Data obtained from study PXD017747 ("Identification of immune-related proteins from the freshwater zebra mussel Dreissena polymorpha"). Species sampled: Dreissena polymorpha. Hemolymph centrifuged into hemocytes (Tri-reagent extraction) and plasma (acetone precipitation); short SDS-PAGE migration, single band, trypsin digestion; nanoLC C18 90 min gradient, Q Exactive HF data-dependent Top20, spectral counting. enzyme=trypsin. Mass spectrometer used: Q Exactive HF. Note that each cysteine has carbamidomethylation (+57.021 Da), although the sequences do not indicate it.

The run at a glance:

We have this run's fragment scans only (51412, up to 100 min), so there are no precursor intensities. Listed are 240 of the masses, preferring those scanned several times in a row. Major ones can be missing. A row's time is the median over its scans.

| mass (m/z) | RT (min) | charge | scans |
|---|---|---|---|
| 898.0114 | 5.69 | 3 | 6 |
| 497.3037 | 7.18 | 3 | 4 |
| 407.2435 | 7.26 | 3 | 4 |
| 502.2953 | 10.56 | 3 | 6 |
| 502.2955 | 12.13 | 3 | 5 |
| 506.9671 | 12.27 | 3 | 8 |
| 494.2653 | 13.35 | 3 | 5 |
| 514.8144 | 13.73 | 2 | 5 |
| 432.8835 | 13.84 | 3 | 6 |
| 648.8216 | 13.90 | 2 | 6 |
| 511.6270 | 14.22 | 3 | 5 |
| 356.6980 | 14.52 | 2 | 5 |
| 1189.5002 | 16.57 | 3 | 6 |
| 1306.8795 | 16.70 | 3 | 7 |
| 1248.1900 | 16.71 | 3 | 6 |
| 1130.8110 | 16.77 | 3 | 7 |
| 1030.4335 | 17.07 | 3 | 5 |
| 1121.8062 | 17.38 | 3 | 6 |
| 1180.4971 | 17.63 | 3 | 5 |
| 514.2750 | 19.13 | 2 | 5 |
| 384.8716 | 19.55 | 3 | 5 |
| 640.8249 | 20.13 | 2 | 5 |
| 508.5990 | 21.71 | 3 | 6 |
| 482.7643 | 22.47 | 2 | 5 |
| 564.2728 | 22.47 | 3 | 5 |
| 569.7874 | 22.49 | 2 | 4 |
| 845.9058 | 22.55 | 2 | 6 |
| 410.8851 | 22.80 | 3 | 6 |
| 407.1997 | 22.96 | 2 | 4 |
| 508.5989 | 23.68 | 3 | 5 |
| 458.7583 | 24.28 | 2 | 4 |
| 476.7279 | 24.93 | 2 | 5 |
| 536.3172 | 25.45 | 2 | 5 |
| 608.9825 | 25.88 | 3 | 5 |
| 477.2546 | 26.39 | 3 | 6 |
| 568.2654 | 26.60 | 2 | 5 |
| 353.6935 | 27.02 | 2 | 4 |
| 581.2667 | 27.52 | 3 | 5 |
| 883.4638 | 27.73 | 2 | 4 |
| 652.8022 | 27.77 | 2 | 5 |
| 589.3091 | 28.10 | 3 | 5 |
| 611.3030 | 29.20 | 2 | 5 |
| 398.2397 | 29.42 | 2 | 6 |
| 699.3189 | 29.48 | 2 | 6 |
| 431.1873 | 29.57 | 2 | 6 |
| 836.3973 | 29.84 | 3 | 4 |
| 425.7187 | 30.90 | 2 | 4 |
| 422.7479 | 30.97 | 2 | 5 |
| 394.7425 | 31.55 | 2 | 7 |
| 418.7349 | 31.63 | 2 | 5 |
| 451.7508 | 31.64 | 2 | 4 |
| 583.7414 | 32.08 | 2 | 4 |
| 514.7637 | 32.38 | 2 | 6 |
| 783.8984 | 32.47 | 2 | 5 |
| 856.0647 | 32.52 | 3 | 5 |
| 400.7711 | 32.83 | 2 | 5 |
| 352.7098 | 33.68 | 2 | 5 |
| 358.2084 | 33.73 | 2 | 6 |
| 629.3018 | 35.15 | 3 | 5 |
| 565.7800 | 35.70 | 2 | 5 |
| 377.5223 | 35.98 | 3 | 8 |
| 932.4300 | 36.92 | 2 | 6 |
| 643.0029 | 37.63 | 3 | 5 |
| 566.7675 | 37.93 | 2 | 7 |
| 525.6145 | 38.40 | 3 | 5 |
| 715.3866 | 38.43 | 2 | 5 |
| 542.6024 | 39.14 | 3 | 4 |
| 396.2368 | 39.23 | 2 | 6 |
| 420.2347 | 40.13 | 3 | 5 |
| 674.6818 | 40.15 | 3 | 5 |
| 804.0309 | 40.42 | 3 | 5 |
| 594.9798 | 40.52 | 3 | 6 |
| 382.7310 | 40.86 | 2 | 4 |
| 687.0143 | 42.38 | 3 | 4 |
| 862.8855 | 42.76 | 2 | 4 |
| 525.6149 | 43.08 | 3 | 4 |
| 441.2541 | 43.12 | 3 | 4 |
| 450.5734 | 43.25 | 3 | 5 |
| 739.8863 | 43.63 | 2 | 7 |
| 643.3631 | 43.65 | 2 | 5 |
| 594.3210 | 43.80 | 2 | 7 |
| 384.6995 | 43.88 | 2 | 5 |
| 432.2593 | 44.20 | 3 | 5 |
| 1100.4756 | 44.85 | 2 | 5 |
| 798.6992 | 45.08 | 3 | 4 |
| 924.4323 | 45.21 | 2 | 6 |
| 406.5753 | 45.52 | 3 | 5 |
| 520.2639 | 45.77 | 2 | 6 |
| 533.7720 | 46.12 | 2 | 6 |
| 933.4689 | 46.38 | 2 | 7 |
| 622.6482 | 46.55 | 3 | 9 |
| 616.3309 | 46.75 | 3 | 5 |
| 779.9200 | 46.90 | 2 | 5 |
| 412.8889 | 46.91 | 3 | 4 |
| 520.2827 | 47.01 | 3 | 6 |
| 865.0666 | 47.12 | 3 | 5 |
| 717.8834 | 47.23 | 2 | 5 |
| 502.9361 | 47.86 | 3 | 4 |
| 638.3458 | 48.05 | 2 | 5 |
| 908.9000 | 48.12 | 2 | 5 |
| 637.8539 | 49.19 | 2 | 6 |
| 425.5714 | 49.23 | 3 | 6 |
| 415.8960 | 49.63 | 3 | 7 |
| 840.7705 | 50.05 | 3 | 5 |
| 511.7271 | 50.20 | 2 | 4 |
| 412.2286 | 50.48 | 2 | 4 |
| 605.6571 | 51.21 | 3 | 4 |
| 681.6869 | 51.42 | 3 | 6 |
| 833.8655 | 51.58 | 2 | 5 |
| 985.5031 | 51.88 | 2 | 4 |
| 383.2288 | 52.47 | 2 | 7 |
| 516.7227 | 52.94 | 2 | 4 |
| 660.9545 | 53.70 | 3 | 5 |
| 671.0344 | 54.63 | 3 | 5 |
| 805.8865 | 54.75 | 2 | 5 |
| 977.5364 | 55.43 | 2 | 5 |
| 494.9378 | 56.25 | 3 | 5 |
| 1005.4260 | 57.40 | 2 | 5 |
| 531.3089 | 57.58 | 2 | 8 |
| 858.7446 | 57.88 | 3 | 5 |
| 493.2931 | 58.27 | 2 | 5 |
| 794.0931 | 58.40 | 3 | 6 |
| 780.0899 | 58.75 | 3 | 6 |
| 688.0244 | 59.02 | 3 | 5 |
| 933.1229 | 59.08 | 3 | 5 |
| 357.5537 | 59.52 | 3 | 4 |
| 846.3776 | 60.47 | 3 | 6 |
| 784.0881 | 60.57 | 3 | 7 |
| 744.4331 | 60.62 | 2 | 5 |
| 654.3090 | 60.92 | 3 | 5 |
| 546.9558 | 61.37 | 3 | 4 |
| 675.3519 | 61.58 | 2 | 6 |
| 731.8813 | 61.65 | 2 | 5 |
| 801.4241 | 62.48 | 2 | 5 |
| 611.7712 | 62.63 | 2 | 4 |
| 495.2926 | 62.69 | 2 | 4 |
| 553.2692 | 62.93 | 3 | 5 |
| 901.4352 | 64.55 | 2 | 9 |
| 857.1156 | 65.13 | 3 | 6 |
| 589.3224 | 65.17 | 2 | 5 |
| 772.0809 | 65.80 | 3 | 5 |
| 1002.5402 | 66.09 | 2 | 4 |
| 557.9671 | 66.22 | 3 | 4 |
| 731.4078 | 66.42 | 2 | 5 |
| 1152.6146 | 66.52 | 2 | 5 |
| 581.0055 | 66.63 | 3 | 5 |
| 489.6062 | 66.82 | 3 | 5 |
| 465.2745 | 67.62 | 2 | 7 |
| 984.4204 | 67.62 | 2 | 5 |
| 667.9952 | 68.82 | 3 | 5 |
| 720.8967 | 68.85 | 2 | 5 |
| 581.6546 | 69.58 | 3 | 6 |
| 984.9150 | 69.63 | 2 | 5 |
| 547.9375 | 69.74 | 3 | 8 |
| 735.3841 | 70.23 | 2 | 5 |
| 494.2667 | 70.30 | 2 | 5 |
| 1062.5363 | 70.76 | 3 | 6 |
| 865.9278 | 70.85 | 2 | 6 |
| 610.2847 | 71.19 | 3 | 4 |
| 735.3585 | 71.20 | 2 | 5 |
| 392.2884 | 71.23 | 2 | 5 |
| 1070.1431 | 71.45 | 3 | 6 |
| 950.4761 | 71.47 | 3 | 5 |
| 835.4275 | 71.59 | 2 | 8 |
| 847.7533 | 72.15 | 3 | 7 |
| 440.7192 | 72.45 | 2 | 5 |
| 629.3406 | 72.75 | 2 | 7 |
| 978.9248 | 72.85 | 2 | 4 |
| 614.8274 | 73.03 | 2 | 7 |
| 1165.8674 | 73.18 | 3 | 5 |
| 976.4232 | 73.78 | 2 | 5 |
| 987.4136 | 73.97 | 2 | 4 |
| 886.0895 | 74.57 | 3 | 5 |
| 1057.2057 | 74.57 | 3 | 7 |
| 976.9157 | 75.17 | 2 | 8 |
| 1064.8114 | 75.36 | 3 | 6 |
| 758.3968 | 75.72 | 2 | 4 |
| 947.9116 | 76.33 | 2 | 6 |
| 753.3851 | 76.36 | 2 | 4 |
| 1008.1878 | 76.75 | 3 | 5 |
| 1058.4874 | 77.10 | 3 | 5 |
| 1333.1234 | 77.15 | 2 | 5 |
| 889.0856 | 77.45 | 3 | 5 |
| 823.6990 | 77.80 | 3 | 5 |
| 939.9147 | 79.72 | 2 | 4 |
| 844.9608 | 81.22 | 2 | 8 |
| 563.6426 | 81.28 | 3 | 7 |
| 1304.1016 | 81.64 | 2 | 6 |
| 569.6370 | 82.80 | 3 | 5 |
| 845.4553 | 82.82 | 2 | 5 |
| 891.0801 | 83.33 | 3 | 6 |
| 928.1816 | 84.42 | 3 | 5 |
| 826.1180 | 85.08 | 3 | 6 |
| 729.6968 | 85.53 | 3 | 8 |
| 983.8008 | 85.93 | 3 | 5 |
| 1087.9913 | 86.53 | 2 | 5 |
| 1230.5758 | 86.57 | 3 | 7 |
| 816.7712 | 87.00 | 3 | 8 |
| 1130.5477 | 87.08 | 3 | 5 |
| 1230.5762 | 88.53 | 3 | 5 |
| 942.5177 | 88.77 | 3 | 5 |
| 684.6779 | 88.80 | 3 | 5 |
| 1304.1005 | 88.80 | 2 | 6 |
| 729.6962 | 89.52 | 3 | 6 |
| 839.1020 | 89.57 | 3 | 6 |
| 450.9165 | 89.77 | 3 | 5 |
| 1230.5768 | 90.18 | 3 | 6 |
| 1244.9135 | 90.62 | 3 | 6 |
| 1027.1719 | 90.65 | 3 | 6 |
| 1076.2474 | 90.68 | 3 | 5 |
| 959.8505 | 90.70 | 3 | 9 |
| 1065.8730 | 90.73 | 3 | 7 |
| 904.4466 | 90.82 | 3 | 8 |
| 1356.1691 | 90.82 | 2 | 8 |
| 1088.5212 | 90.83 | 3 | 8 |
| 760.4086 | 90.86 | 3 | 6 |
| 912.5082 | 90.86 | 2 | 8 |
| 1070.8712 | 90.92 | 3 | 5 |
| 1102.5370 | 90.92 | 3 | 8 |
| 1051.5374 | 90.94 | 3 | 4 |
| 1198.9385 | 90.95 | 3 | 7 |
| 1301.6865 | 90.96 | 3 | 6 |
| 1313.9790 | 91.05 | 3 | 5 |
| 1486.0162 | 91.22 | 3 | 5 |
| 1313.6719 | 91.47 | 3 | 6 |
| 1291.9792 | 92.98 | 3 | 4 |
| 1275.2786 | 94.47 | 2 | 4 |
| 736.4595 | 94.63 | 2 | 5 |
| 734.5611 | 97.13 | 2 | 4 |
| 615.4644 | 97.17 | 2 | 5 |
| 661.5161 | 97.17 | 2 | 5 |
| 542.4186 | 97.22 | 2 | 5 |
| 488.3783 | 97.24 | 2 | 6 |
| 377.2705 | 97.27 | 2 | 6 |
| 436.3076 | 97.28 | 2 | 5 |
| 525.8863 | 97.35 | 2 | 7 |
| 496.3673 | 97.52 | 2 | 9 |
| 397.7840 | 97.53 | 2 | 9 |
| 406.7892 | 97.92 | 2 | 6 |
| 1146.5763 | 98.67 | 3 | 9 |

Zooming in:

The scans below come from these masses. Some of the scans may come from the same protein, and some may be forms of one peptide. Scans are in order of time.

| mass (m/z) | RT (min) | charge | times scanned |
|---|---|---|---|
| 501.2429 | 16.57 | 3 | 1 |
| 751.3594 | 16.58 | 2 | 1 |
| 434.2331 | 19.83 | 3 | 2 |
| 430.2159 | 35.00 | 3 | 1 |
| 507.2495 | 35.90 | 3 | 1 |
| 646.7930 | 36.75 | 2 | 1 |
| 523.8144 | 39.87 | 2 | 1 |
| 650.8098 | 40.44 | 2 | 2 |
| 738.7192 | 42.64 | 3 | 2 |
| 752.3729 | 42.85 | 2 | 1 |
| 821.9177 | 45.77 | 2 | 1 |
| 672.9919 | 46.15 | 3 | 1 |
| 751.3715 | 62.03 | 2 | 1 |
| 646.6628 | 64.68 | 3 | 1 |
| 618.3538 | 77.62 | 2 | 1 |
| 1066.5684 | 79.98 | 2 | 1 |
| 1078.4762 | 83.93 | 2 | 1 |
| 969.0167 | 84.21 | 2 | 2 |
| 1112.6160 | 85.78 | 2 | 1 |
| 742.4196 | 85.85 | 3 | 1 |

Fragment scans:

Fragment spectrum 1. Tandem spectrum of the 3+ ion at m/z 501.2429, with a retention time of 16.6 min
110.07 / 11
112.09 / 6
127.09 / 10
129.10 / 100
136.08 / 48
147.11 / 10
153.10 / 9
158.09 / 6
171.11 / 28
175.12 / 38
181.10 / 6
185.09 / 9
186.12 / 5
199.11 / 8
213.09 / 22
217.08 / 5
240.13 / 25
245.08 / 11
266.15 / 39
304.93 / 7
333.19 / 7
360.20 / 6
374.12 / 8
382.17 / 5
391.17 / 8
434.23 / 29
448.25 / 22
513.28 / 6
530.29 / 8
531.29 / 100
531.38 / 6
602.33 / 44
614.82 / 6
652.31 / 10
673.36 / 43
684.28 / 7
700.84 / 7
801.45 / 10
Top hit: TPDEEEKAAPTASR (99%)
Protein: Cation-transporting P-type ATPase N-terminal domain-containing protein (DPMN_121501, A0A9D4JTL6)
Interpreted peaks: imm R-NH3 = 112.09 | y1-NH3 = 158.09 | a2 = 171.11 | y1 = 175.12 | b2-H2O = 181.10 | internal-PD-CO = 185.09 | b2 = 199.11 | internal-PD = 213.09 | internal-DE-CO = 217.08 | internal-AAP = 240.13 | internal-DE = 245.08 | y5++ = 266.15 | y3 = 333.19 | internal-DEE = 374.12 | y4 = 434.23 | y5-H2O = 513.28 | y5 = 531.29 | y6 = 602.33 | y12++ = 652.31 | y7 = 673.36 | y13++ = 700.84 | y8 = 801.45

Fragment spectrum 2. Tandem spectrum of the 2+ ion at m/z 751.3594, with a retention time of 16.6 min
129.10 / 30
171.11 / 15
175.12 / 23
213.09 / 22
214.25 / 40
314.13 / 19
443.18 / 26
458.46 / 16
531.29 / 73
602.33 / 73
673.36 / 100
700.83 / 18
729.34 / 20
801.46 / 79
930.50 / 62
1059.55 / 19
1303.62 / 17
Same neutral mass as scan 1, in a different charge state and at about the same time. The peaks in common include scan 1's y1, y5, y6, y7, y8 and y13++.
Top hit: TPDEEEKAAPTASR (99%)
Protein: Cation-transporting P-type ATPase N-terminal domain-containing protein (DPMN_121501, A0A9D4JTL6)
Interpreted peaks: a2 = 171.11 | y1 = 175.12 | internal-PD = 213.09 | b3 = 314.13 | b4 = 443.18 | y5 = 531.29 | y6 = 602.33 | y7 = 673.36 | y13++ = 700.83 | y8 = 801.46 | y9 = 930.50 | y12 = 1303.62

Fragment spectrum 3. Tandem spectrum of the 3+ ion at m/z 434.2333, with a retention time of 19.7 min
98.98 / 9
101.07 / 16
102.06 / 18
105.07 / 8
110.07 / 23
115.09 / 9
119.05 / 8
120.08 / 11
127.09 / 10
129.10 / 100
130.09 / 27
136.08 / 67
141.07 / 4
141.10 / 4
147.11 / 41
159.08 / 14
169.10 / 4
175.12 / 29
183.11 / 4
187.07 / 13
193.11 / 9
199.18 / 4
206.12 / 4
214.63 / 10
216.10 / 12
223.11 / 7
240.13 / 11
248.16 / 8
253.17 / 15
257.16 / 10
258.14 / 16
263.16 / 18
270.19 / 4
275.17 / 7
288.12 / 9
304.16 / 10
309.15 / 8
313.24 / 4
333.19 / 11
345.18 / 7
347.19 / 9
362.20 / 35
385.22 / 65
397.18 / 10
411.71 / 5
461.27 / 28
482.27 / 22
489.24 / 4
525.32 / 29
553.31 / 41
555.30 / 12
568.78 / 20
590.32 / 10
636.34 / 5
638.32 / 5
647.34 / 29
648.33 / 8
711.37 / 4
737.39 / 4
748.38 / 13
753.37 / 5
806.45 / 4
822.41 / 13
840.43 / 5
Top hit: IRDPATGEVSQK (99%)
Protein: Cation-transporting P-type ATPase N-terminal domain-containing protein (DPMN_121501, A0A9D4JTL6)
Interpreted peaks: imm Q = 101.07 | imm E = 102.06 | b2-NH3++ = 127.09 | y1-H2O = 129.10 | y1-NH3 = 130.09 | internal-TG-H2O = 141.07 | internal-PA-CO = 141.10 | y1 = 147.11 | internal-TG = 159.08 | internal-PA = 169.10 | internal-GE = 187.07 | b3++ = 193.11 | internal-SQ = 216.10 | b2-NH3 = 253.17 | y2-H2O = 257.16 | y2-NH3 = 258.14 | b2 = 270.19 | y2 = 275.17 | internal-TGE = 288.12 | y3-NH3 = 345.18 | b7-H2O++ = 347.19 | y3 = 362.20 | b3 = 385.22 | b8-H2O++ = 411.71 | y4 = 461.27 | b4 = 482.27 | a5 = 525.32 | b5 = 553.31 | y5 = 590.32 | b6-H2O = 636.34 | y6 = 647.34 | b7 = 711.37 | y7 = 748.38 | b8-H2O = 822.41 | b8 = 840.43

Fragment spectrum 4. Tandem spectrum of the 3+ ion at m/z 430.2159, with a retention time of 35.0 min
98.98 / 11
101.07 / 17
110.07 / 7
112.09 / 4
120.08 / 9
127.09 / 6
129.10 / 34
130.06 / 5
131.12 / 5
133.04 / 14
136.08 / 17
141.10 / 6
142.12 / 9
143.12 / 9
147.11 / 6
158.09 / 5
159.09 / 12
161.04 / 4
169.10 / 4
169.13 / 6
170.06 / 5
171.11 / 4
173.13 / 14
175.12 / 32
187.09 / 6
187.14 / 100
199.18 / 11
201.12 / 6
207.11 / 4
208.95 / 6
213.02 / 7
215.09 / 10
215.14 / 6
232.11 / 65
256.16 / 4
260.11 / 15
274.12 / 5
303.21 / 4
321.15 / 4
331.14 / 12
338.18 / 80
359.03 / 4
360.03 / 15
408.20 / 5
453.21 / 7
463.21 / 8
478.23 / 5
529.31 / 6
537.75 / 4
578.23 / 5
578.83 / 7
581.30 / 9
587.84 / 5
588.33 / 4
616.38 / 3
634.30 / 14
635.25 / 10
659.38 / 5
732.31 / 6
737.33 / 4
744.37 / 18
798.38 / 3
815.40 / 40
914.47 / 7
Top hit: TICVAYKDYR (99%)
Protein: Cation-transporting P-type ATPase N-terminal domain-containing protein (DPMN_121501, A0A9D4JTL6)
Interpreted peaks: imm R-NH3 = 112.09 | imm C(cam) = 133.04 | imm Y = 136.08 | internal-VA-CO = 143.12 | y1-NH3 = 158.09 | internal-VA = 171.11 | y1 = 175.12 | a2 = 187.14 | b2 = 215.14 | internal-CV-CO = 232.11 | internal-CV = 260.11 | internal-IC = 274.12 | y2-NH3 = 321.15 | internal-CVA = 331.14 | y2 = 338.18 | y6++ = 408.20 | y3 = 453.21 | internal-AYKD = 478.23 | y8++ = 537.75 | y4 = 581.30 | y5 = 744.37 | y6-NH3 = 798.38 | y6 = 815.40 | y7 = 914.47

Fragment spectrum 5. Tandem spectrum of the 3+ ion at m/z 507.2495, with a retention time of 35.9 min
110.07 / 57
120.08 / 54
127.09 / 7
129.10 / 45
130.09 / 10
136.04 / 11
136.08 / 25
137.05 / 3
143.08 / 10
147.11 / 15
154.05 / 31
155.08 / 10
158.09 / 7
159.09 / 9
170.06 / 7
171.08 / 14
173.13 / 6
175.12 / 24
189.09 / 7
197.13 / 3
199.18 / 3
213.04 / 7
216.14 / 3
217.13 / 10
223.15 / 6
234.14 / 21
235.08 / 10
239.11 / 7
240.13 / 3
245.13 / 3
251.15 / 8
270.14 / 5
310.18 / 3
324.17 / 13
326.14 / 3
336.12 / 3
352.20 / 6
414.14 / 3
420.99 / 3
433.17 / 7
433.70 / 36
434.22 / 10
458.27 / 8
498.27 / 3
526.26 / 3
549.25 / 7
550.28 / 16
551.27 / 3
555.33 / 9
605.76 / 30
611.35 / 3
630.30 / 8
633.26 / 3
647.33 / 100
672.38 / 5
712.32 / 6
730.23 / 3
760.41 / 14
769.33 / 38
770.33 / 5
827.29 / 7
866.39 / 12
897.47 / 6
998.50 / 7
Top hit: SM(ox)STVTHLPGGNFR (99%)
Protein: Cation-transporting P-type ATPase N-terminal domain-containing protein (DPMN_121501, A0A9D4JTL6)
Interpreted peaks: imm H = 110.07 | imm F = 120.08 | y1-NH3 = 158.09 | b2-CH4SO = 171.08 | y1 = 175.12 | b2 = 235.08 | y6++ = 324.17 | internal-M(ox)ST = 336.12 | internal-THL = 352.20 | y5 = 550.28 | y6-NH3 = 630.30 | y6 = 647.33 | y7 = 760.41 | y8 = 897.47 | y9 = 998.50

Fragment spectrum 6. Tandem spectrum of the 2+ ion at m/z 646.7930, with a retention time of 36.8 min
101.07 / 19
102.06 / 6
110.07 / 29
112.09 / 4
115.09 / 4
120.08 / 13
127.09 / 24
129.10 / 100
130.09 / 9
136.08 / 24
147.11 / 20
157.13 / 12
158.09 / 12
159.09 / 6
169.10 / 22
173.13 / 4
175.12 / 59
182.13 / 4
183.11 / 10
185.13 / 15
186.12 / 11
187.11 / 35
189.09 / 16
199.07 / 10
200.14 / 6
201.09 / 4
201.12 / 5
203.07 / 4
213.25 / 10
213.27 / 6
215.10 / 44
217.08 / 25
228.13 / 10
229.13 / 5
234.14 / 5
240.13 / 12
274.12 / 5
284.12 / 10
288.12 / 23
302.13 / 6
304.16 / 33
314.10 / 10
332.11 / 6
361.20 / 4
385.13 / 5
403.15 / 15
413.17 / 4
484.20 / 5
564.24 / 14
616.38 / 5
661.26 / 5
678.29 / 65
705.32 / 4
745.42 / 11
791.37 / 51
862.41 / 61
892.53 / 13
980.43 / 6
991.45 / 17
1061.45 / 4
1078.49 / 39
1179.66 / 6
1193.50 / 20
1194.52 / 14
Top hit: VDSEAINMEER (99%)
Protein: Cation-transporting P-type ATPase N-terminal domain-containing protein (DPMN_121501, A0A9D4JTL6)
Interpreted peaks: imm E = 102.06 | imm R-NH3 = 112.09 | internal-AI-CO = 157.13 | y1-NH3 = 158.09 | y1 = 175.12 | internal-AI = 185.13 | a2 = 187.11 | internal-SE-CO = 189.09 | internal-SE-H2O = 199.07 | internal-IN-CO = 200.14 | internal-EA = 201.09 | internal-DS = 203.07 | b2 = 215.10 | internal-SE = 217.08 | internal-IN = 228.13 | b3-H2O = 284.12 | internal-SEA = 288.12 | b3 = 302.13 | y2 = 304.16 | internal-DSE-H2O = 314.10 | internal-DSE = 332.11 | internal-DSEA = 403.15 | b4-H2O = 413.17 | b5-H2O = 484.20 | y4 = 564.24 | y5-NH3 = 661.26 | y5 = 678.29 | y6 = 791.37 | y7 = 862.41 | y8 = 991.45 | y9-NH3 = 1061.45 | y9 = 1078.49 | y10 = 1193.50

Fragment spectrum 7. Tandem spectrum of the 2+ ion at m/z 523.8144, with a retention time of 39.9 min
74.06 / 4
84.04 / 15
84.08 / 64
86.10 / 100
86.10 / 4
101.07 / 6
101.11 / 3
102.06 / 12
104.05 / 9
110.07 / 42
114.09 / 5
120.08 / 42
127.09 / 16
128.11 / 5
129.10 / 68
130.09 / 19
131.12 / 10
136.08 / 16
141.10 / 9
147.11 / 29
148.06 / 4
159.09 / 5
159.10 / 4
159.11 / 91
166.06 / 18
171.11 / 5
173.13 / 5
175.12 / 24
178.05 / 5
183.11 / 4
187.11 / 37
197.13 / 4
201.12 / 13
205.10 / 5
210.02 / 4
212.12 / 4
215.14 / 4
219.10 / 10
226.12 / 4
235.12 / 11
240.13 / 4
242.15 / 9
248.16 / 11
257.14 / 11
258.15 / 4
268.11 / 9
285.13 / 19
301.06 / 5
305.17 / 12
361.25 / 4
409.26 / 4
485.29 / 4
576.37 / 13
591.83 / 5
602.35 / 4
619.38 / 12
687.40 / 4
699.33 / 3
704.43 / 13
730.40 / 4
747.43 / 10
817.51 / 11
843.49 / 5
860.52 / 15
Top hit: SVLQSK(carb)LTK (85%) or something unlisted (15%)
Protein: Cation-transporting P-type ATPase N-terminal domain-containing protein (DPMN_121501, A0A9D4JTL6)
Interpreted peaks: imm T = 74.06 | imm Q-NH3 = 84.04 | imm K-NH3 = 84.08 | imm L/I = 86.10 | imm Q = 101.07 | imm K = 101.11 | y1-H2O = 129.10 | y1-NH3 = 130.09 | y1 = 147.11 | a2 = 159.11 | b2 = 187.11 | y2 = 248.16 | y3 = 361.25 | y5-NH3 = 602.35 | y5 = 619.38 | y6-NH3 = 730.40 | y6 = 747.43 | y7-NH3 = 843.49 | y7 = 860.52

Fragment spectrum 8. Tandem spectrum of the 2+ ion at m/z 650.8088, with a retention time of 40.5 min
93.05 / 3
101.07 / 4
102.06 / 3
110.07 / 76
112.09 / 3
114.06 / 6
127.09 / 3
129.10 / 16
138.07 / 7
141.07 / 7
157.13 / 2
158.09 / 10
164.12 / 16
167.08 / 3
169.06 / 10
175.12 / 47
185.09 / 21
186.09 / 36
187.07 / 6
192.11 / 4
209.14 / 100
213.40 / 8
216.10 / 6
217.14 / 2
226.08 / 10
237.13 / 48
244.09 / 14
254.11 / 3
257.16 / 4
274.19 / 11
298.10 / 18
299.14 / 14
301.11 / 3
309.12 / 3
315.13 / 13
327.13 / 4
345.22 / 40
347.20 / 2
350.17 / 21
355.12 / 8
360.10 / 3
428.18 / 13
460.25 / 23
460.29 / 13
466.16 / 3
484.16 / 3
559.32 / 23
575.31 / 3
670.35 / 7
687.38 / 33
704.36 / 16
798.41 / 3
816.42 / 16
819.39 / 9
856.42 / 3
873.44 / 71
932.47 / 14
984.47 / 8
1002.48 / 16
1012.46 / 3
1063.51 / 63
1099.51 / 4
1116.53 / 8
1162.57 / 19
Top hit: (ac)-AANEGEQVDAVR (99%)
Protein: Cation-transporting P-type ATPase N-terminal domain-containing protein (DPMN_121501, A0A9D4JTL6)
Interpreted peaks: imm Q = 101.07 | imm E = 102.06 | imm R-NH3 = 112.09 | b1 = 114.06 | y1-NH3 = 158.09 | b2-H2O = 167.08 | y1 = 175.12 | b2 = 185.09 | y2-NH3 = 257.16 | y2 = 274.19 | b3 = 299.14 | internal-NEG = 301.11 | internal-ANE = 315.13 | y3 = 345.22 | b4 = 428.18 | y4 = 460.25 | y5 = 559.32 | y6-NH3 = 670.35 | y6 = 687.38 | y7-H2O = 798.41 | y7 = 816.42 | y8-NH3 = 856.42 | y8 = 873.44 | y9-H2O = 984.47 | y9 = 1002.48 | y10-NH3 = 1099.51 | y10 = 1116.53

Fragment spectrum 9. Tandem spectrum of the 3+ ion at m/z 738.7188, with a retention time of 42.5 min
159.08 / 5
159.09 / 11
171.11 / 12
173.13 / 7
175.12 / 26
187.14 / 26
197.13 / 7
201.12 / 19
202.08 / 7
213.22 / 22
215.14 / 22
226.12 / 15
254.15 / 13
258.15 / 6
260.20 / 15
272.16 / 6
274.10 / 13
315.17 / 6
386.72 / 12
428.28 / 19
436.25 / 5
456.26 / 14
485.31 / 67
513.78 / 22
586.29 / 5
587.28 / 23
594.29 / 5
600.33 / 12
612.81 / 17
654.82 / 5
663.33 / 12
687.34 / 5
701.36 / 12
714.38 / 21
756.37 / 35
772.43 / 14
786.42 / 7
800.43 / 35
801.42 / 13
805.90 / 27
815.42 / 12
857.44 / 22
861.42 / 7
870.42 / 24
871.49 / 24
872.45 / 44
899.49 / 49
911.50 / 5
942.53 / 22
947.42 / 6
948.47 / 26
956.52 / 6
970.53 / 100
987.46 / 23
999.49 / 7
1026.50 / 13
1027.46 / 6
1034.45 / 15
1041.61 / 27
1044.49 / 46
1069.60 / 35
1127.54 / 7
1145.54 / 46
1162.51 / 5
Top hit: LTSNREVVAVTGDGTNDGPALK (99%)
Protein: Cation-transporting P-type ATPase N-terminal domain-containing protein (DPMN_121501, A0A9D4JTL6)
Interpreted peaks: internal-TG = 159.08 | internal-VA = 171.11 | internal-VT-CO = 173.13 | a2 = 187.14 | b2-H2O = 197.13 | internal-VT = 201.12 | internal-SN = 202.08 | b2 = 215.14 | internal-GPA = 226.12 | internal-AVT-H2O = 254.15 | internal-VTG = 258.15 | y2 = 260.20 | internal-AVT = 272.16 | internal-TGD = 274.10 | y4 = 428.28 | y5 = 485.31 | y6 = 600.33 | b13-NH3++ = 663.33 | b6 = 701.36 | y7 = 714.38 | a7 = 772.43 | b7 = 800.43 | y8 = 815.42 | y9 = 872.45 | b8 = 899.49 | a9 = 942.53 | y19-NH3++ = 948.47 | b9 = 970.53 | y10 = 987.46 | y11-NH3 = 1027.46 | y11 = 1044.49 | b10 = 1069.60 | y12-H2O = 1127.54 | y12 = 1145.54

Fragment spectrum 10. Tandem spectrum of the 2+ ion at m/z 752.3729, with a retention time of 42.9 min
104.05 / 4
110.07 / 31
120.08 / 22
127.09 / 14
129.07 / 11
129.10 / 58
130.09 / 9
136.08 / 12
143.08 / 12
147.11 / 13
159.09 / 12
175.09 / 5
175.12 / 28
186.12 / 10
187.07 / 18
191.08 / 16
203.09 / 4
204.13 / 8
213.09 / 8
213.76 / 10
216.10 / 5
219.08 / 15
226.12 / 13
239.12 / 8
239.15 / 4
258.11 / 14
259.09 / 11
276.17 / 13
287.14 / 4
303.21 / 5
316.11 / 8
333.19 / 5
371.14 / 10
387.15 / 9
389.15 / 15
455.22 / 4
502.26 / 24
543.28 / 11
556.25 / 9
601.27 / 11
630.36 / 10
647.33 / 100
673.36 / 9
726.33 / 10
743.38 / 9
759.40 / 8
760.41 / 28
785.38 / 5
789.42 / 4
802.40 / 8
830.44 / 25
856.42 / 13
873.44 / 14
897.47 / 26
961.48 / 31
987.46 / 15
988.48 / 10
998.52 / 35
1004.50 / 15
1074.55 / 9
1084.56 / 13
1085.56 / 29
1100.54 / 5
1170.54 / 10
Against scan 5, this peptide measures about 16.00 Da lighter. Recurring here: scan 5's y1, y6, y7, y8 and y9. Moved by the same mass: scan 5's b2 to 219.08.
Top hit: SMSTVTHLPGGNFR (90%)
Protein: Cation-transporting P-type ATPase N-terminal domain-containing protein (DPMN_121501, A0A9D4JTL6)
Interpreted peaks: imm M = 104.05 | imm H = 110.07 | imm F = 120.08 | y1 = 175.12 | a2 = 191.08 | b2 = 219.08 | b4-H2O = 389.15 | y6 = 647.33 | b7-H2O = 726.33 | y7 = 760.41 | y8 = 897.47 | y9 = 998.52

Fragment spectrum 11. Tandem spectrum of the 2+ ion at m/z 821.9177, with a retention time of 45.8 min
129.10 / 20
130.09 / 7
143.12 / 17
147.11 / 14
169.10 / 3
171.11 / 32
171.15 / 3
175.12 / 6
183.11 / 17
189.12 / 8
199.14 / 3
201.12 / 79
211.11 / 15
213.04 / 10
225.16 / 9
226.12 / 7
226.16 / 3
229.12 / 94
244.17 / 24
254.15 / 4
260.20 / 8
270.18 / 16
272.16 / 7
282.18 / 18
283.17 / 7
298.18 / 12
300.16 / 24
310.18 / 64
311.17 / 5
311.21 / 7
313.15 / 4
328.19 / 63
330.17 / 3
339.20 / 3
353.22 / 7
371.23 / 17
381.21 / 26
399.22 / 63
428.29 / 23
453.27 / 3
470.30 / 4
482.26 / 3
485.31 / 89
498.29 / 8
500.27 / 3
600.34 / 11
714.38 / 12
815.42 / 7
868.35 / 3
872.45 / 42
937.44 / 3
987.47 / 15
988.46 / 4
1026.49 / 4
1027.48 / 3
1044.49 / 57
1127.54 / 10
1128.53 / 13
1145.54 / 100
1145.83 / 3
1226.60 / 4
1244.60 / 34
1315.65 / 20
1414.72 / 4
Against scan 9, the neutral mass is about 571.31 Da lighter. Shared peaks include that scan's y5, y6, y7, y8, y9, y10, y11 and y12. Shifted by that mass: scan 9's b7 to 229.12 (b2 here), b8 to 328.19 (b3 here), b9 to 399.22 (b4 here), b10 to 498.29 (b5 here).
Top hit: EVVAVTGDGTNDGPALK (99%)
Protein: Cation-transporting P-type ATPase N-terminal domain-containing protein (DPMN_121501, A0A9D4JTL6)
Interpreted peaks: y1-H2O = 129.10 | y1-NH3 = 130.09 | internal-VA-CO = 143.12 | y1 = 147.11 | internal-PA = 169.10 | internal-VA = 171.11 | internal-VV-CO = 171.15 | internal-VV = 199.14 | a2 = 201.12 | b2-H2O = 211.11 | internal-GPA = 226.12 | b2 = 229.12 | internal-AVT-H2O = 254.15 | y2 = 260.20 | internal-VVA = 270.18 | internal-AVT = 272.16 | internal-PAL = 282.18 | b3-H2O = 310.18 | b3 = 328.19 | internal-GPAL = 339.20 | a4 = 371.23 | b4-H2O = 381.21 | b4 = 399.22 | y4 = 428.29 | a5 = 470.30 | y5 = 485.31 | b5 = 498.29 | y6 = 600.34 | y7 = 714.38 | y8 = 815.42 | y9 = 872.45 | y10 = 987.47 | y11 = 1044.49 | y12-H2O = 1127.54 | y12-NH3 = 1128.53 | y12 = 1145.54 | y13-H2O = 1226.60 | y13 = 1244.60 | y14 = 1315.65 | y15 = 1414.72

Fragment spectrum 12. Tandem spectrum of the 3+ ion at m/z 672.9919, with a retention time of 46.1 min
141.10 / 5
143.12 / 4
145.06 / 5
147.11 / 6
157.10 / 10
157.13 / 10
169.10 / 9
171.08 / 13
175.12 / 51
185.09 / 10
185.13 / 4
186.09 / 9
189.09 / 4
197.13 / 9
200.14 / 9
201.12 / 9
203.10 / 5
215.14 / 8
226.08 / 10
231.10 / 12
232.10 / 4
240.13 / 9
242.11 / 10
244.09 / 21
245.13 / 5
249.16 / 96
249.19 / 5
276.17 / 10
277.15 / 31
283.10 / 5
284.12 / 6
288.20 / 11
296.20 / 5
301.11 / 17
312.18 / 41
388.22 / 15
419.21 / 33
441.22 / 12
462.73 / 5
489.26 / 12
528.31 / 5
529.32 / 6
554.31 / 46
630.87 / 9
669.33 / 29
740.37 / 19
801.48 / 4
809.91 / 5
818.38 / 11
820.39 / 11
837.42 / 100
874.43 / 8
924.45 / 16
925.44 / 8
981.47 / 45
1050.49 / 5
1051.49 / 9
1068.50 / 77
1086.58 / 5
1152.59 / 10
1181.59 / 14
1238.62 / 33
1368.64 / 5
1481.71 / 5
Top hit: LYTSANEGLSGSPADLEHR (99%)
Protein: Cation-transporting P-type ATPase N-terminal domain-containing protein (DPMN_121501, A0A9D4JTL6)
Interpreted peaks: internal-PA-CO = 141.10 | internal-SG = 145.06 | internal-SP-CO = 157.10 | internal-PA = 169.10 | internal-TS-H2O = 171.08 | y1 = 175.12 | internal-SP = 185.09 | internal-AN = 186.09 | internal-TS = 189.09 | internal-LS = 201.12 | internal-NE-H2O = 226.08 | internal-GSP = 242.11 | internal-NE = 244.09 | a2 = 249.16 | b2 = 277.15 | internal-NEG-H2O = 283.10 | internal-PAD = 284.12 | internal-NEG = 301.11 | y2 = 312.18 | y7++ = 419.21 | y3 = 441.22 | y8++ = 462.73 | y4 = 554.31 | y5 = 669.33 | y6 = 740.37 | y16++ = 820.39 | y7 = 837.42 | y8 = 924.45 | y9 = 981.47 | y10-H2O = 1050.49 | y10-NH3 = 1051.49 | y10 = 1068.50 | y11 = 1181.59 | y12 = 1238.62 | y14 = 1481.71

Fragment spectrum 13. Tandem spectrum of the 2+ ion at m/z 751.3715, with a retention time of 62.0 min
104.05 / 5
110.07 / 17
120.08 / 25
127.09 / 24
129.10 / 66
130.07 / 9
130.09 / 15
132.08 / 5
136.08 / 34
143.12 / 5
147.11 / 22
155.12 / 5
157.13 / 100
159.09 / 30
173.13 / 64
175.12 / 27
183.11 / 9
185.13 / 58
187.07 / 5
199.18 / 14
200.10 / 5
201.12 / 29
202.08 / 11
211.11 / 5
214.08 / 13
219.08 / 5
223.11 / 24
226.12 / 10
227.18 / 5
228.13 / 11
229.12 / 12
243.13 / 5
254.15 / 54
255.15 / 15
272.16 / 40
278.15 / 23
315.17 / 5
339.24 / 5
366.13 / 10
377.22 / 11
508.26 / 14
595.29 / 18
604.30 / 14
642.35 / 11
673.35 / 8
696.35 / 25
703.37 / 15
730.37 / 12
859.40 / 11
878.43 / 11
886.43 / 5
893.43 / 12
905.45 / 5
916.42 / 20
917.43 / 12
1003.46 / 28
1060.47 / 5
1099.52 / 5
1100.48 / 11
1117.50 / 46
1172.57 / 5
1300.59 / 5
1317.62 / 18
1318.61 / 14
Top hit: AISINSGYTSMVMK (99%)
Protein: Cation-transporting P-type ATPase N-terminal domain-containing protein (DPMN_121501, A0A9D4JTL6)
Interpreted peaks: imm M = 104.05 | y1-H2O = 129.10 | y1-NH3 = 130.09 | imm Y = 136.08 | y1 = 147.11 | a2 = 157.13 | internal-IS-CO = 173.13 | internal-IS-H2O = 183.11 | b2 = 185.13 | internal-IS = 201.12 | internal-NS = 202.08 | internal-SM = 219.08 | internal-IN = 228.13 | b3-H2O = 254.15 | b3 = 272.16 | y2 = 278.15 | internal-SIN = 315.17 | y3 = 377.22 | y4 = 508.26 | y5 = 595.29 | y6 = 696.35 | y7 = 859.40 | y9 = 1003.46 | y10-NH3 = 1100.48 | y10 = 1117.50 | y12-NH3 = 1300.59 | y12 = 1317.62

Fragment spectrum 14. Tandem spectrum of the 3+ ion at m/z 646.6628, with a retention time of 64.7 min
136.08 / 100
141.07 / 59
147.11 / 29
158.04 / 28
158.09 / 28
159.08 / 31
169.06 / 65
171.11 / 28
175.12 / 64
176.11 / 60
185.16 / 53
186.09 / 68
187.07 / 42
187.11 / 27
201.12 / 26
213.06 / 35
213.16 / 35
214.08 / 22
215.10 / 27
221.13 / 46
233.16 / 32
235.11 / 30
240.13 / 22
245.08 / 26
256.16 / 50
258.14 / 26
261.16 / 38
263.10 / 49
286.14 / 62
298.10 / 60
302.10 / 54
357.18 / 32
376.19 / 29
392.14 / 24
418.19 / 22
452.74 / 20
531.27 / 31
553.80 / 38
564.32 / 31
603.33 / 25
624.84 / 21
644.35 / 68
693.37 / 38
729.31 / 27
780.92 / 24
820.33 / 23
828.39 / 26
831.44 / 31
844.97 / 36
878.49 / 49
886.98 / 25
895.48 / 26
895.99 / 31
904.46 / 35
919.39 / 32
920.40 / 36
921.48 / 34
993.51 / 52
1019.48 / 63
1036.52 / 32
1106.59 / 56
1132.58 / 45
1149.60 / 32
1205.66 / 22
Top hit: unassigned

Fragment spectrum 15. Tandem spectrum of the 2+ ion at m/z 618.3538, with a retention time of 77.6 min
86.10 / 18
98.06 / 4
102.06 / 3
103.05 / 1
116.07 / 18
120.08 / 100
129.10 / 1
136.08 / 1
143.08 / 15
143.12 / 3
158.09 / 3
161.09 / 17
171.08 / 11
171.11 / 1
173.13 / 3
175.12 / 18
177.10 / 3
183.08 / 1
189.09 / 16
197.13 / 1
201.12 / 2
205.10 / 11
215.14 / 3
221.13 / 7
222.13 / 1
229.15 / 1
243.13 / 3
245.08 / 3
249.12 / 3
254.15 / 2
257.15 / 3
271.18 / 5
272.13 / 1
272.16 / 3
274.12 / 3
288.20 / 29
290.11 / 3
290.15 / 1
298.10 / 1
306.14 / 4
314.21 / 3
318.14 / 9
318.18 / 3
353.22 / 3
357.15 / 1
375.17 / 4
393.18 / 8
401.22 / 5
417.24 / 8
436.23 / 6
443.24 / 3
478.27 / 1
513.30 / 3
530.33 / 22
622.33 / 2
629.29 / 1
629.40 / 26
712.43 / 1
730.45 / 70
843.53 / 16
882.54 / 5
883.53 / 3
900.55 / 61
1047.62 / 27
Top hit: STFGLTVLELR (99%)
Protein: Cation-transporting P-type ATPase N-terminal domain-containing protein (DPMN_121501, A0A9D4JTL6)
Interpreted peaks: imm L/I = 86.10 | imm E = 102.06 | imm F = 120.08 | internal-GL-CO = 143.12 | y1-NH3 = 158.09 | a2 = 161.09 | b2-H2O = 171.08 | internal-GL = 171.11 | internal-TV-CO = 173.13 | y1 = 175.12 | internal-FG-CO = 177.10 | b2 = 189.09 | internal-LT-H2O = 197.13 | internal-TV = 201.12 | internal-FG = 205.10 | internal-LT = 215.14 | internal-TF-CO = 221.13 | internal-LE = 243.13 | internal-TF = 249.12 | internal-GLT-H2O = 254.15 | y2-NH3 = 271.18 | internal-GLT = 272.16 | y2 = 288.20 | internal-TFG = 306.14 | internal-LTV = 314.21 | b3-H2O = 318.14 | internal-FGL = 318.18 | b4-H2O = 375.17 | b4 = 393.18 | y3 = 417.24 | y4-NH3 = 513.30 | y4 = 530.33 | y5 = 629.40 | y6-H2O = 712.43 | y6 = 730.45 | y7 = 843.53 | y8-H2O = 882.54 | y8-NH3 = 883.53 | y8 = 900.55 | y9 = 1047.62

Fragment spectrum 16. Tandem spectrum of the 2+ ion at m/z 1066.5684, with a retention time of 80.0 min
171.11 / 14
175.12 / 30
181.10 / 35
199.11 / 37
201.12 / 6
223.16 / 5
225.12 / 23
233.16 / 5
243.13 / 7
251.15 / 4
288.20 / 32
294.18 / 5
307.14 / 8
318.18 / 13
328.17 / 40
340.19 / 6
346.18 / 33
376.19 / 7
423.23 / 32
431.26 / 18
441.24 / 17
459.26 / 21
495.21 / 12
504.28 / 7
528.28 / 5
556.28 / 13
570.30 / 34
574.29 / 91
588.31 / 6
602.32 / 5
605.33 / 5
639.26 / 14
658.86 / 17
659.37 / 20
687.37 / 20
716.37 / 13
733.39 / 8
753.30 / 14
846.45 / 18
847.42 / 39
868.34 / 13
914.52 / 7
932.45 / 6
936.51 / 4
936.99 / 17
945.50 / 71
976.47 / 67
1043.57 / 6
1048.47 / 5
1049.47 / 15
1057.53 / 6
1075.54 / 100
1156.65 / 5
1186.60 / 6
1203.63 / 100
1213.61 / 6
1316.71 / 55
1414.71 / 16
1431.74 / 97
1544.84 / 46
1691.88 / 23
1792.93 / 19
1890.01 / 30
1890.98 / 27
Top hit: (ac)-SIPTFIDIKVENQTSELR (99%)
Protein: Eukaryotic translation initiation factor 3 subunit M (DPMN_000778, A0A9D4MK79)
Interpreted peaks: internal-PT-CO = 171.11 | y1 = 175.12 | internal-PT-H2O = 181.10 | internal-PT = 199.11 | b2-H2O = 225.12 | b2 = 243.13 | y2 = 288.20 | internal-PTF-H2O = 328.17 | b3 = 340.19 | internal-PTF = 346.18 | b4-H2O = 423.23 | b4 = 441.24 | internal-IPTF = 459.26 | y4 = 504.28 | b5-H2O = 570.30 | internal-PTFID = 574.29 | b5 = 588.31 | y10++ = 602.32 | y5 = 605.33 | y11++ = 658.86 | y11++ iso1 = 659.37 | internal-PTFIDI = 687.37 | y12++ = 716.37 | y6 = 733.39 | y14++ = 846.45 | y7 = 847.42 | y16-H2O++ = 936.51 | y16-NH3++ = 936.99 | y16++ = 945.50 | y8 = 976.47 | y9-H2O = 1057.53 | y9 = 1075.54 | b10 = 1156.65 | y10-NH3 = 1186.60 | y10 = 1203.63 | y11 = 1316.71 | y12-NH3 = 1414.71 | y12 = 1431.74 | y13 = 1544.84 | y14 = 1691.88 | y15 = 1792.93 | y16 = 1890.01

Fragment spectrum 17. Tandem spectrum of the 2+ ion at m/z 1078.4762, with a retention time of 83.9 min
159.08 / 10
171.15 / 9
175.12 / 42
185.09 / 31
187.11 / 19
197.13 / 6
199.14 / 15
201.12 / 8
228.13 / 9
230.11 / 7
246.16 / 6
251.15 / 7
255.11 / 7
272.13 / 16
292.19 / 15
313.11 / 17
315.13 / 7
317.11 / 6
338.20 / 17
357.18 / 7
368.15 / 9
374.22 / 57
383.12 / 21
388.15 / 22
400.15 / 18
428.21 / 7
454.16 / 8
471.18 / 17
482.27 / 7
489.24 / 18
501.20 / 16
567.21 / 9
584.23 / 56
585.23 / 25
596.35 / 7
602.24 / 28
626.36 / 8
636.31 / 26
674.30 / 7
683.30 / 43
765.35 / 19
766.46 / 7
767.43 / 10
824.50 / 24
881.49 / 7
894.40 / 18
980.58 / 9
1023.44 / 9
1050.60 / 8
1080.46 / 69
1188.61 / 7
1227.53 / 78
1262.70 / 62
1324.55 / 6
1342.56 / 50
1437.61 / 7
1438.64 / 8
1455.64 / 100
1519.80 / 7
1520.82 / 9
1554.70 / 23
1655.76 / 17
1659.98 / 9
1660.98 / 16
Top hit: (ac)-AASNDTVLDFGEEEFDQAR (99%)
Protein: Golgi apparatus membrane protein TVP23 homolog (DPMN_024821, A0A9D4RBZ4)
Interpreted peaks: internal-AS = 159.08 | y1 = 175.12 | b2 = 185.09 | internal-TV = 201.12 | y2 = 246.16 | b3 = 272.13 | internal-DQA = 315.13 | internal-SND = 317.11 | b4-H2O = 368.15 | y3 = 374.22 | internal-ASND = 388.15 | y4 = 489.24 | b5 = 501.20 | b6-H2O = 584.23 | b6 = 602.24 | y5 = 636.31 | b7-H2O = 683.30 | y6 = 765.35 | y7 = 894.40 | y8 = 1023.44 | y9 = 1080.46 | y10 = 1227.53 | y11-H2O = 1324.55 | y11 = 1342.56 | y12 = 1455.64 | y13 = 1554.70 | y14 = 1655.76

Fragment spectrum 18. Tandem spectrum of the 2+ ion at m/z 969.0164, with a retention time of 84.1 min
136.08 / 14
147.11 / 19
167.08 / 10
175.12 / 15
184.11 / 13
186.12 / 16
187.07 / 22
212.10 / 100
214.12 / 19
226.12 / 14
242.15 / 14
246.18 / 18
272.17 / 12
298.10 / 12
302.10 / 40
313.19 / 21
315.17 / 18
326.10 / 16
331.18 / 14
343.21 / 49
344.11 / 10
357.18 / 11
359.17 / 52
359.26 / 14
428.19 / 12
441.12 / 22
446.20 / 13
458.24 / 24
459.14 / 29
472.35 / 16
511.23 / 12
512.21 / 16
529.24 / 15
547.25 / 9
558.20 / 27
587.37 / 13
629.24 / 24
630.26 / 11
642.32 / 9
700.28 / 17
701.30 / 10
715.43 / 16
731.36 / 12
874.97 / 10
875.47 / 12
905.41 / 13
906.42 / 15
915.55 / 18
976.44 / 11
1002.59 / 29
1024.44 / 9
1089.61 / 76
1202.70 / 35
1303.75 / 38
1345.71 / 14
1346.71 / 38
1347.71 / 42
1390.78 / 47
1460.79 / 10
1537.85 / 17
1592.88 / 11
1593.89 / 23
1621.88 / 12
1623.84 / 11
Top hit: STPNFSTLSSSIQDLLVK (99%)
Protein: Cation-transporting P-type ATPase N-terminal domain-containing protein (DPMN_121501, A0A9D4JTL6)
Interpreted peaks: y1 = 147.11 | y2 = 246.18 | internal-IQD = 357.18 | internal-PNF = 359.17 | y3 = 359.26 | internal-PNFS = 446.20 | y4 = 472.35 | b5-H2O = 529.24 | b5 = 547.25 | y5 = 587.37 | y6 = 715.43 | y16++ = 874.97 | y16++ iso1 = 875.47 | y8 = 915.55 | y9 = 1002.59 | y10 = 1089.61 | y11 = 1202.70 | y12 = 1303.75 | y13 = 1390.78 | y14 = 1537.85

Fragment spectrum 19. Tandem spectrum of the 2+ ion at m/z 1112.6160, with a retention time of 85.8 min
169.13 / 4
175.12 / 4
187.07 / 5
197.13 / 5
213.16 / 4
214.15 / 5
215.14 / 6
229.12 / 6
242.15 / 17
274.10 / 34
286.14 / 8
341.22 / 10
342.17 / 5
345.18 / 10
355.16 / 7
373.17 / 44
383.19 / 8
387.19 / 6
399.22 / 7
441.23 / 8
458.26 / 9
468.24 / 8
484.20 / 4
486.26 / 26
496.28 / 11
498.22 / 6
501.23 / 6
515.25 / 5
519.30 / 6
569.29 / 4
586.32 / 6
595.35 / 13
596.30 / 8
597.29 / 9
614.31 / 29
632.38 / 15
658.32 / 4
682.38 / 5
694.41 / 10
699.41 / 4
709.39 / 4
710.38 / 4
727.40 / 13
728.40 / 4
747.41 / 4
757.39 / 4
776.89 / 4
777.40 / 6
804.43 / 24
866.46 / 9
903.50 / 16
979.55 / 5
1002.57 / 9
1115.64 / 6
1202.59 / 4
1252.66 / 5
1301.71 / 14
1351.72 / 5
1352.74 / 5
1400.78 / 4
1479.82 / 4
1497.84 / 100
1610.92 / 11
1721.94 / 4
Top hit: SGEVIQIPVGEIVVGDICLVK (99%)
Protein: Cation-transporting P-type ATPase N-terminal domain-containing protein (DPMN_121501, A0A9D4JTL6)
Interpreted peaks: internal-PV-CO = 169.13 | internal-GE = 187.07 | internal-PV = 197.13 | internal-VI = 213.16 | internal-IQ-CO = 214.15 | internal-EV = 229.12 | internal-IQ = 242.15 | b3 = 274.10 | internal-GEV = 286.14 | internal-VIQ = 341.22 | a4 = 345.18 | b4-H2O = 355.16 | b4 = 373.17 | internal-PVGE = 383.19 | internal-GEVI = 399.22 | a5 = 458.26 | b5-H2O = 468.24 | b5 = 486.26 | internal-PVGEI = 496.28 | y4 = 519.30 | a6 = 586.32 | internal-PVGEIV = 595.35 | b6-H2O = 596.30 | b6-NH3 = 597.29 | b6 = 614.31 | y5 = 632.38 | a7 = 699.41 | b7-H2O = 709.39 | b7-NH3 = 710.38 | b7 = 727.40 | y6 = 747.41 | y7 = 804.43 | y8 = 903.50 | y9 = 1002.57 | y10 = 1115.64 | y12 = 1301.71 | y13 = 1400.78 | y14-H2O = 1479.82 | y14 = 1497.84 | y15 = 1610.92 | y16-NH3 = 1721.94

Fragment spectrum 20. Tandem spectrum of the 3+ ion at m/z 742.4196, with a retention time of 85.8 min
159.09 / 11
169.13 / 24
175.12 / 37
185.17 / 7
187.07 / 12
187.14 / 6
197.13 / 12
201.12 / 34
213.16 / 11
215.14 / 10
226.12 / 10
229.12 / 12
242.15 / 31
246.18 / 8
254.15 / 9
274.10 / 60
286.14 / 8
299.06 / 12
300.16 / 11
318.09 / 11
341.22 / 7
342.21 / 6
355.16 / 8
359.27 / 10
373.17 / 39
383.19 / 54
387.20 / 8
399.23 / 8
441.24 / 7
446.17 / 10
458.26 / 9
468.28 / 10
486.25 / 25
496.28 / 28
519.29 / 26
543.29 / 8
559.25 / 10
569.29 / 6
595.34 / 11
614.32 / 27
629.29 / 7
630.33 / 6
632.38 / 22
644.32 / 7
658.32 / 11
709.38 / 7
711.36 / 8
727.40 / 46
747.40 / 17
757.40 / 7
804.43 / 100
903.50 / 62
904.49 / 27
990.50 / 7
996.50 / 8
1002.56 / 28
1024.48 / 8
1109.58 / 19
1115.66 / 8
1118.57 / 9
Top hit: SGEVIQIPVGEIVVGDICLVK at M+1 (99%)
Protein: Cation-transporting P-type ATPase N-terminal domain-containing protein (DPMN_121501, A0A9D4JTL6)
Interpreted peaks: internal-PV-CO = 169.13 | internal-VI-CO = 185.17 | internal-GE = 187.07 | internal-PV = 197.13 | internal-EV-CO = 201.12 | internal-VI = 213.16 | internal-EV = 229.12 | internal-IQ = 242.15 | y2 = 246.18 | internal-PVG = 254.15 | b3 = 274.10 | internal-GEV = 286.14 | internal-GEI = 300.16 | internal-VIQ = 341.22 | b4-H2O = 355.16 | y3 = 359.27 | b4 = 373.17 | internal-PVGE = 383.19 | internal-GEVI = 399.23 | internal-GDIC = 446.17 | a5 = 458.26 | b5 = 486.25 | internal-PVGEI = 496.28 | y4 = 519.29 | b6 = 614.32 | y5 = 632.38 | b7-H2O = 709.38 | b7 = 727.40 | y6 = 747.40 | y7 = 804.43 | y8 = 903.50 | y9 = 1002.56 | b11 = 1109.58 | y10 = 1115.66

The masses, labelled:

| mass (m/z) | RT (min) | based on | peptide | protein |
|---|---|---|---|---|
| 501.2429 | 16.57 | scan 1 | TPDEEEKAAPTASR | Cation-transporting P-type ATPase N-terminal domain-containing protein (A0A9D4JTL6) |
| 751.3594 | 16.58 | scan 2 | TPDEEEKAAPTASR | Cation-transporting P-type ATPase N-terminal domain-containing protein (A0A9D4JTL6) |
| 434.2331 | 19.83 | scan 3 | IRDPATGEVSQK | Cation-transporting P-type ATPase N-terminal domain-containing protein (A0A9D4JTL6) |
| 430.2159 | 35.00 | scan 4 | TICVAYKDYR | Cation-transporting P-type ATPase N-terminal domain-containing protein (A0A9D4JTL6) |
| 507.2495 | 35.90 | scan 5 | SM(ox)STVTHLPGGNFR | Cation-transporting P-type ATPase N-terminal domain-containing protein (A0A9D4JTL6) |
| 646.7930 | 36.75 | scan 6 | VDSEAINMEER | Cation-transporting P-type ATPase N-terminal domain-containing protein (A0A9D4JTL6) |
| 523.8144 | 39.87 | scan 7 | SVLQSK(carb)LTK | Cation-transporting P-type ATPase N-terminal domain-containing protein (A0A9D4JTL6) |
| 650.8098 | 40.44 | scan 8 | (ac)-AANEGEQVDAVR | Cation-transporting P-type ATPase N-terminal domain-containing protein (A0A9D4JTL6) |
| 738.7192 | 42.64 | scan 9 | LTSNREVVAVTGDGTNDGPALK | Cation-transporting P-type ATPase N-terminal domain-containing protein (A0A9D4JTL6) |
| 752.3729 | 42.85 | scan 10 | SMSTVTHLPGGNFR | Cation-transporting P-type ATPase N-terminal domain-containing protein (A0A9D4JTL6) |
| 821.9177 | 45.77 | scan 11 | EVVAVTGDGTNDGPALK | Cation-transporting P-type ATPase N-terminal domain-containing protein (A0A9D4JTL6) |
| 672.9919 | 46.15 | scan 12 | LYTSANEGLSGSPADLEHR | Cation-transporting P-type ATPase N-terminal domain-containing protein (A0A9D4JTL6) |
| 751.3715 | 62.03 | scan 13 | AISINSGYTSMVMK | Cation-transporting P-type ATPase N-terminal domain-containing protein (A0A9D4JTL6) |
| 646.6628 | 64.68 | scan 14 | unknown | - |
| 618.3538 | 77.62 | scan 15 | STFGLTVLELR | Cation-transporting P-type ATPase N-terminal domain-containing protein (A0A9D4JTL6) |
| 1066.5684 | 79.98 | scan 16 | (ac)-SIPTFIDIKVENQTSELR | Eukaryotic translation initiation factor 3 subunit M (A0A9D4MK79) |
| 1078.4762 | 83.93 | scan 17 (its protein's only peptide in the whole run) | (ac)-AASNDTVLDFGEEEFDQAR | Golgi apparatus membrane protein TVP23 homolog (A0A9D4RBZ4) (rests on one peptide) |
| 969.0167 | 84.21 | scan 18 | STPNFSTLSSSIQDLLVK | Cation-transporting P-type ATPase N-terminal domain-containing protein (A0A9D4JTL6) |
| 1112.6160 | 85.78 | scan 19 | SGEVIQIPVGEIVVGDICLVK | Cation-transporting P-type ATPase N-terminal domain-containing protein (A0A9D4JTL6) |
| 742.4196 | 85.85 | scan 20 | SGEVIQIPVGEIVVGDICLVK at M+1 | Cation-transporting P-type ATPase N-terminal domain-containing protein (A0A9D4JTL6) |

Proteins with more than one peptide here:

- Scans 1, 2, 3, 4, 5, 6, 7, 8, 9, 10, 11, 12, 13, 15, 18, 19 and 20: 14 peptides of Cation-transporting P-type ATPase N-terminal domain-containing protein (DPMN_121501, A0A9D4JTL6). These scans cover residues 130-152, 180-198, 312-332, 449-459, 492-505, 510-518, 645-676, 729-742, 792-801, 897-908 and 940-961 of its 969 residues.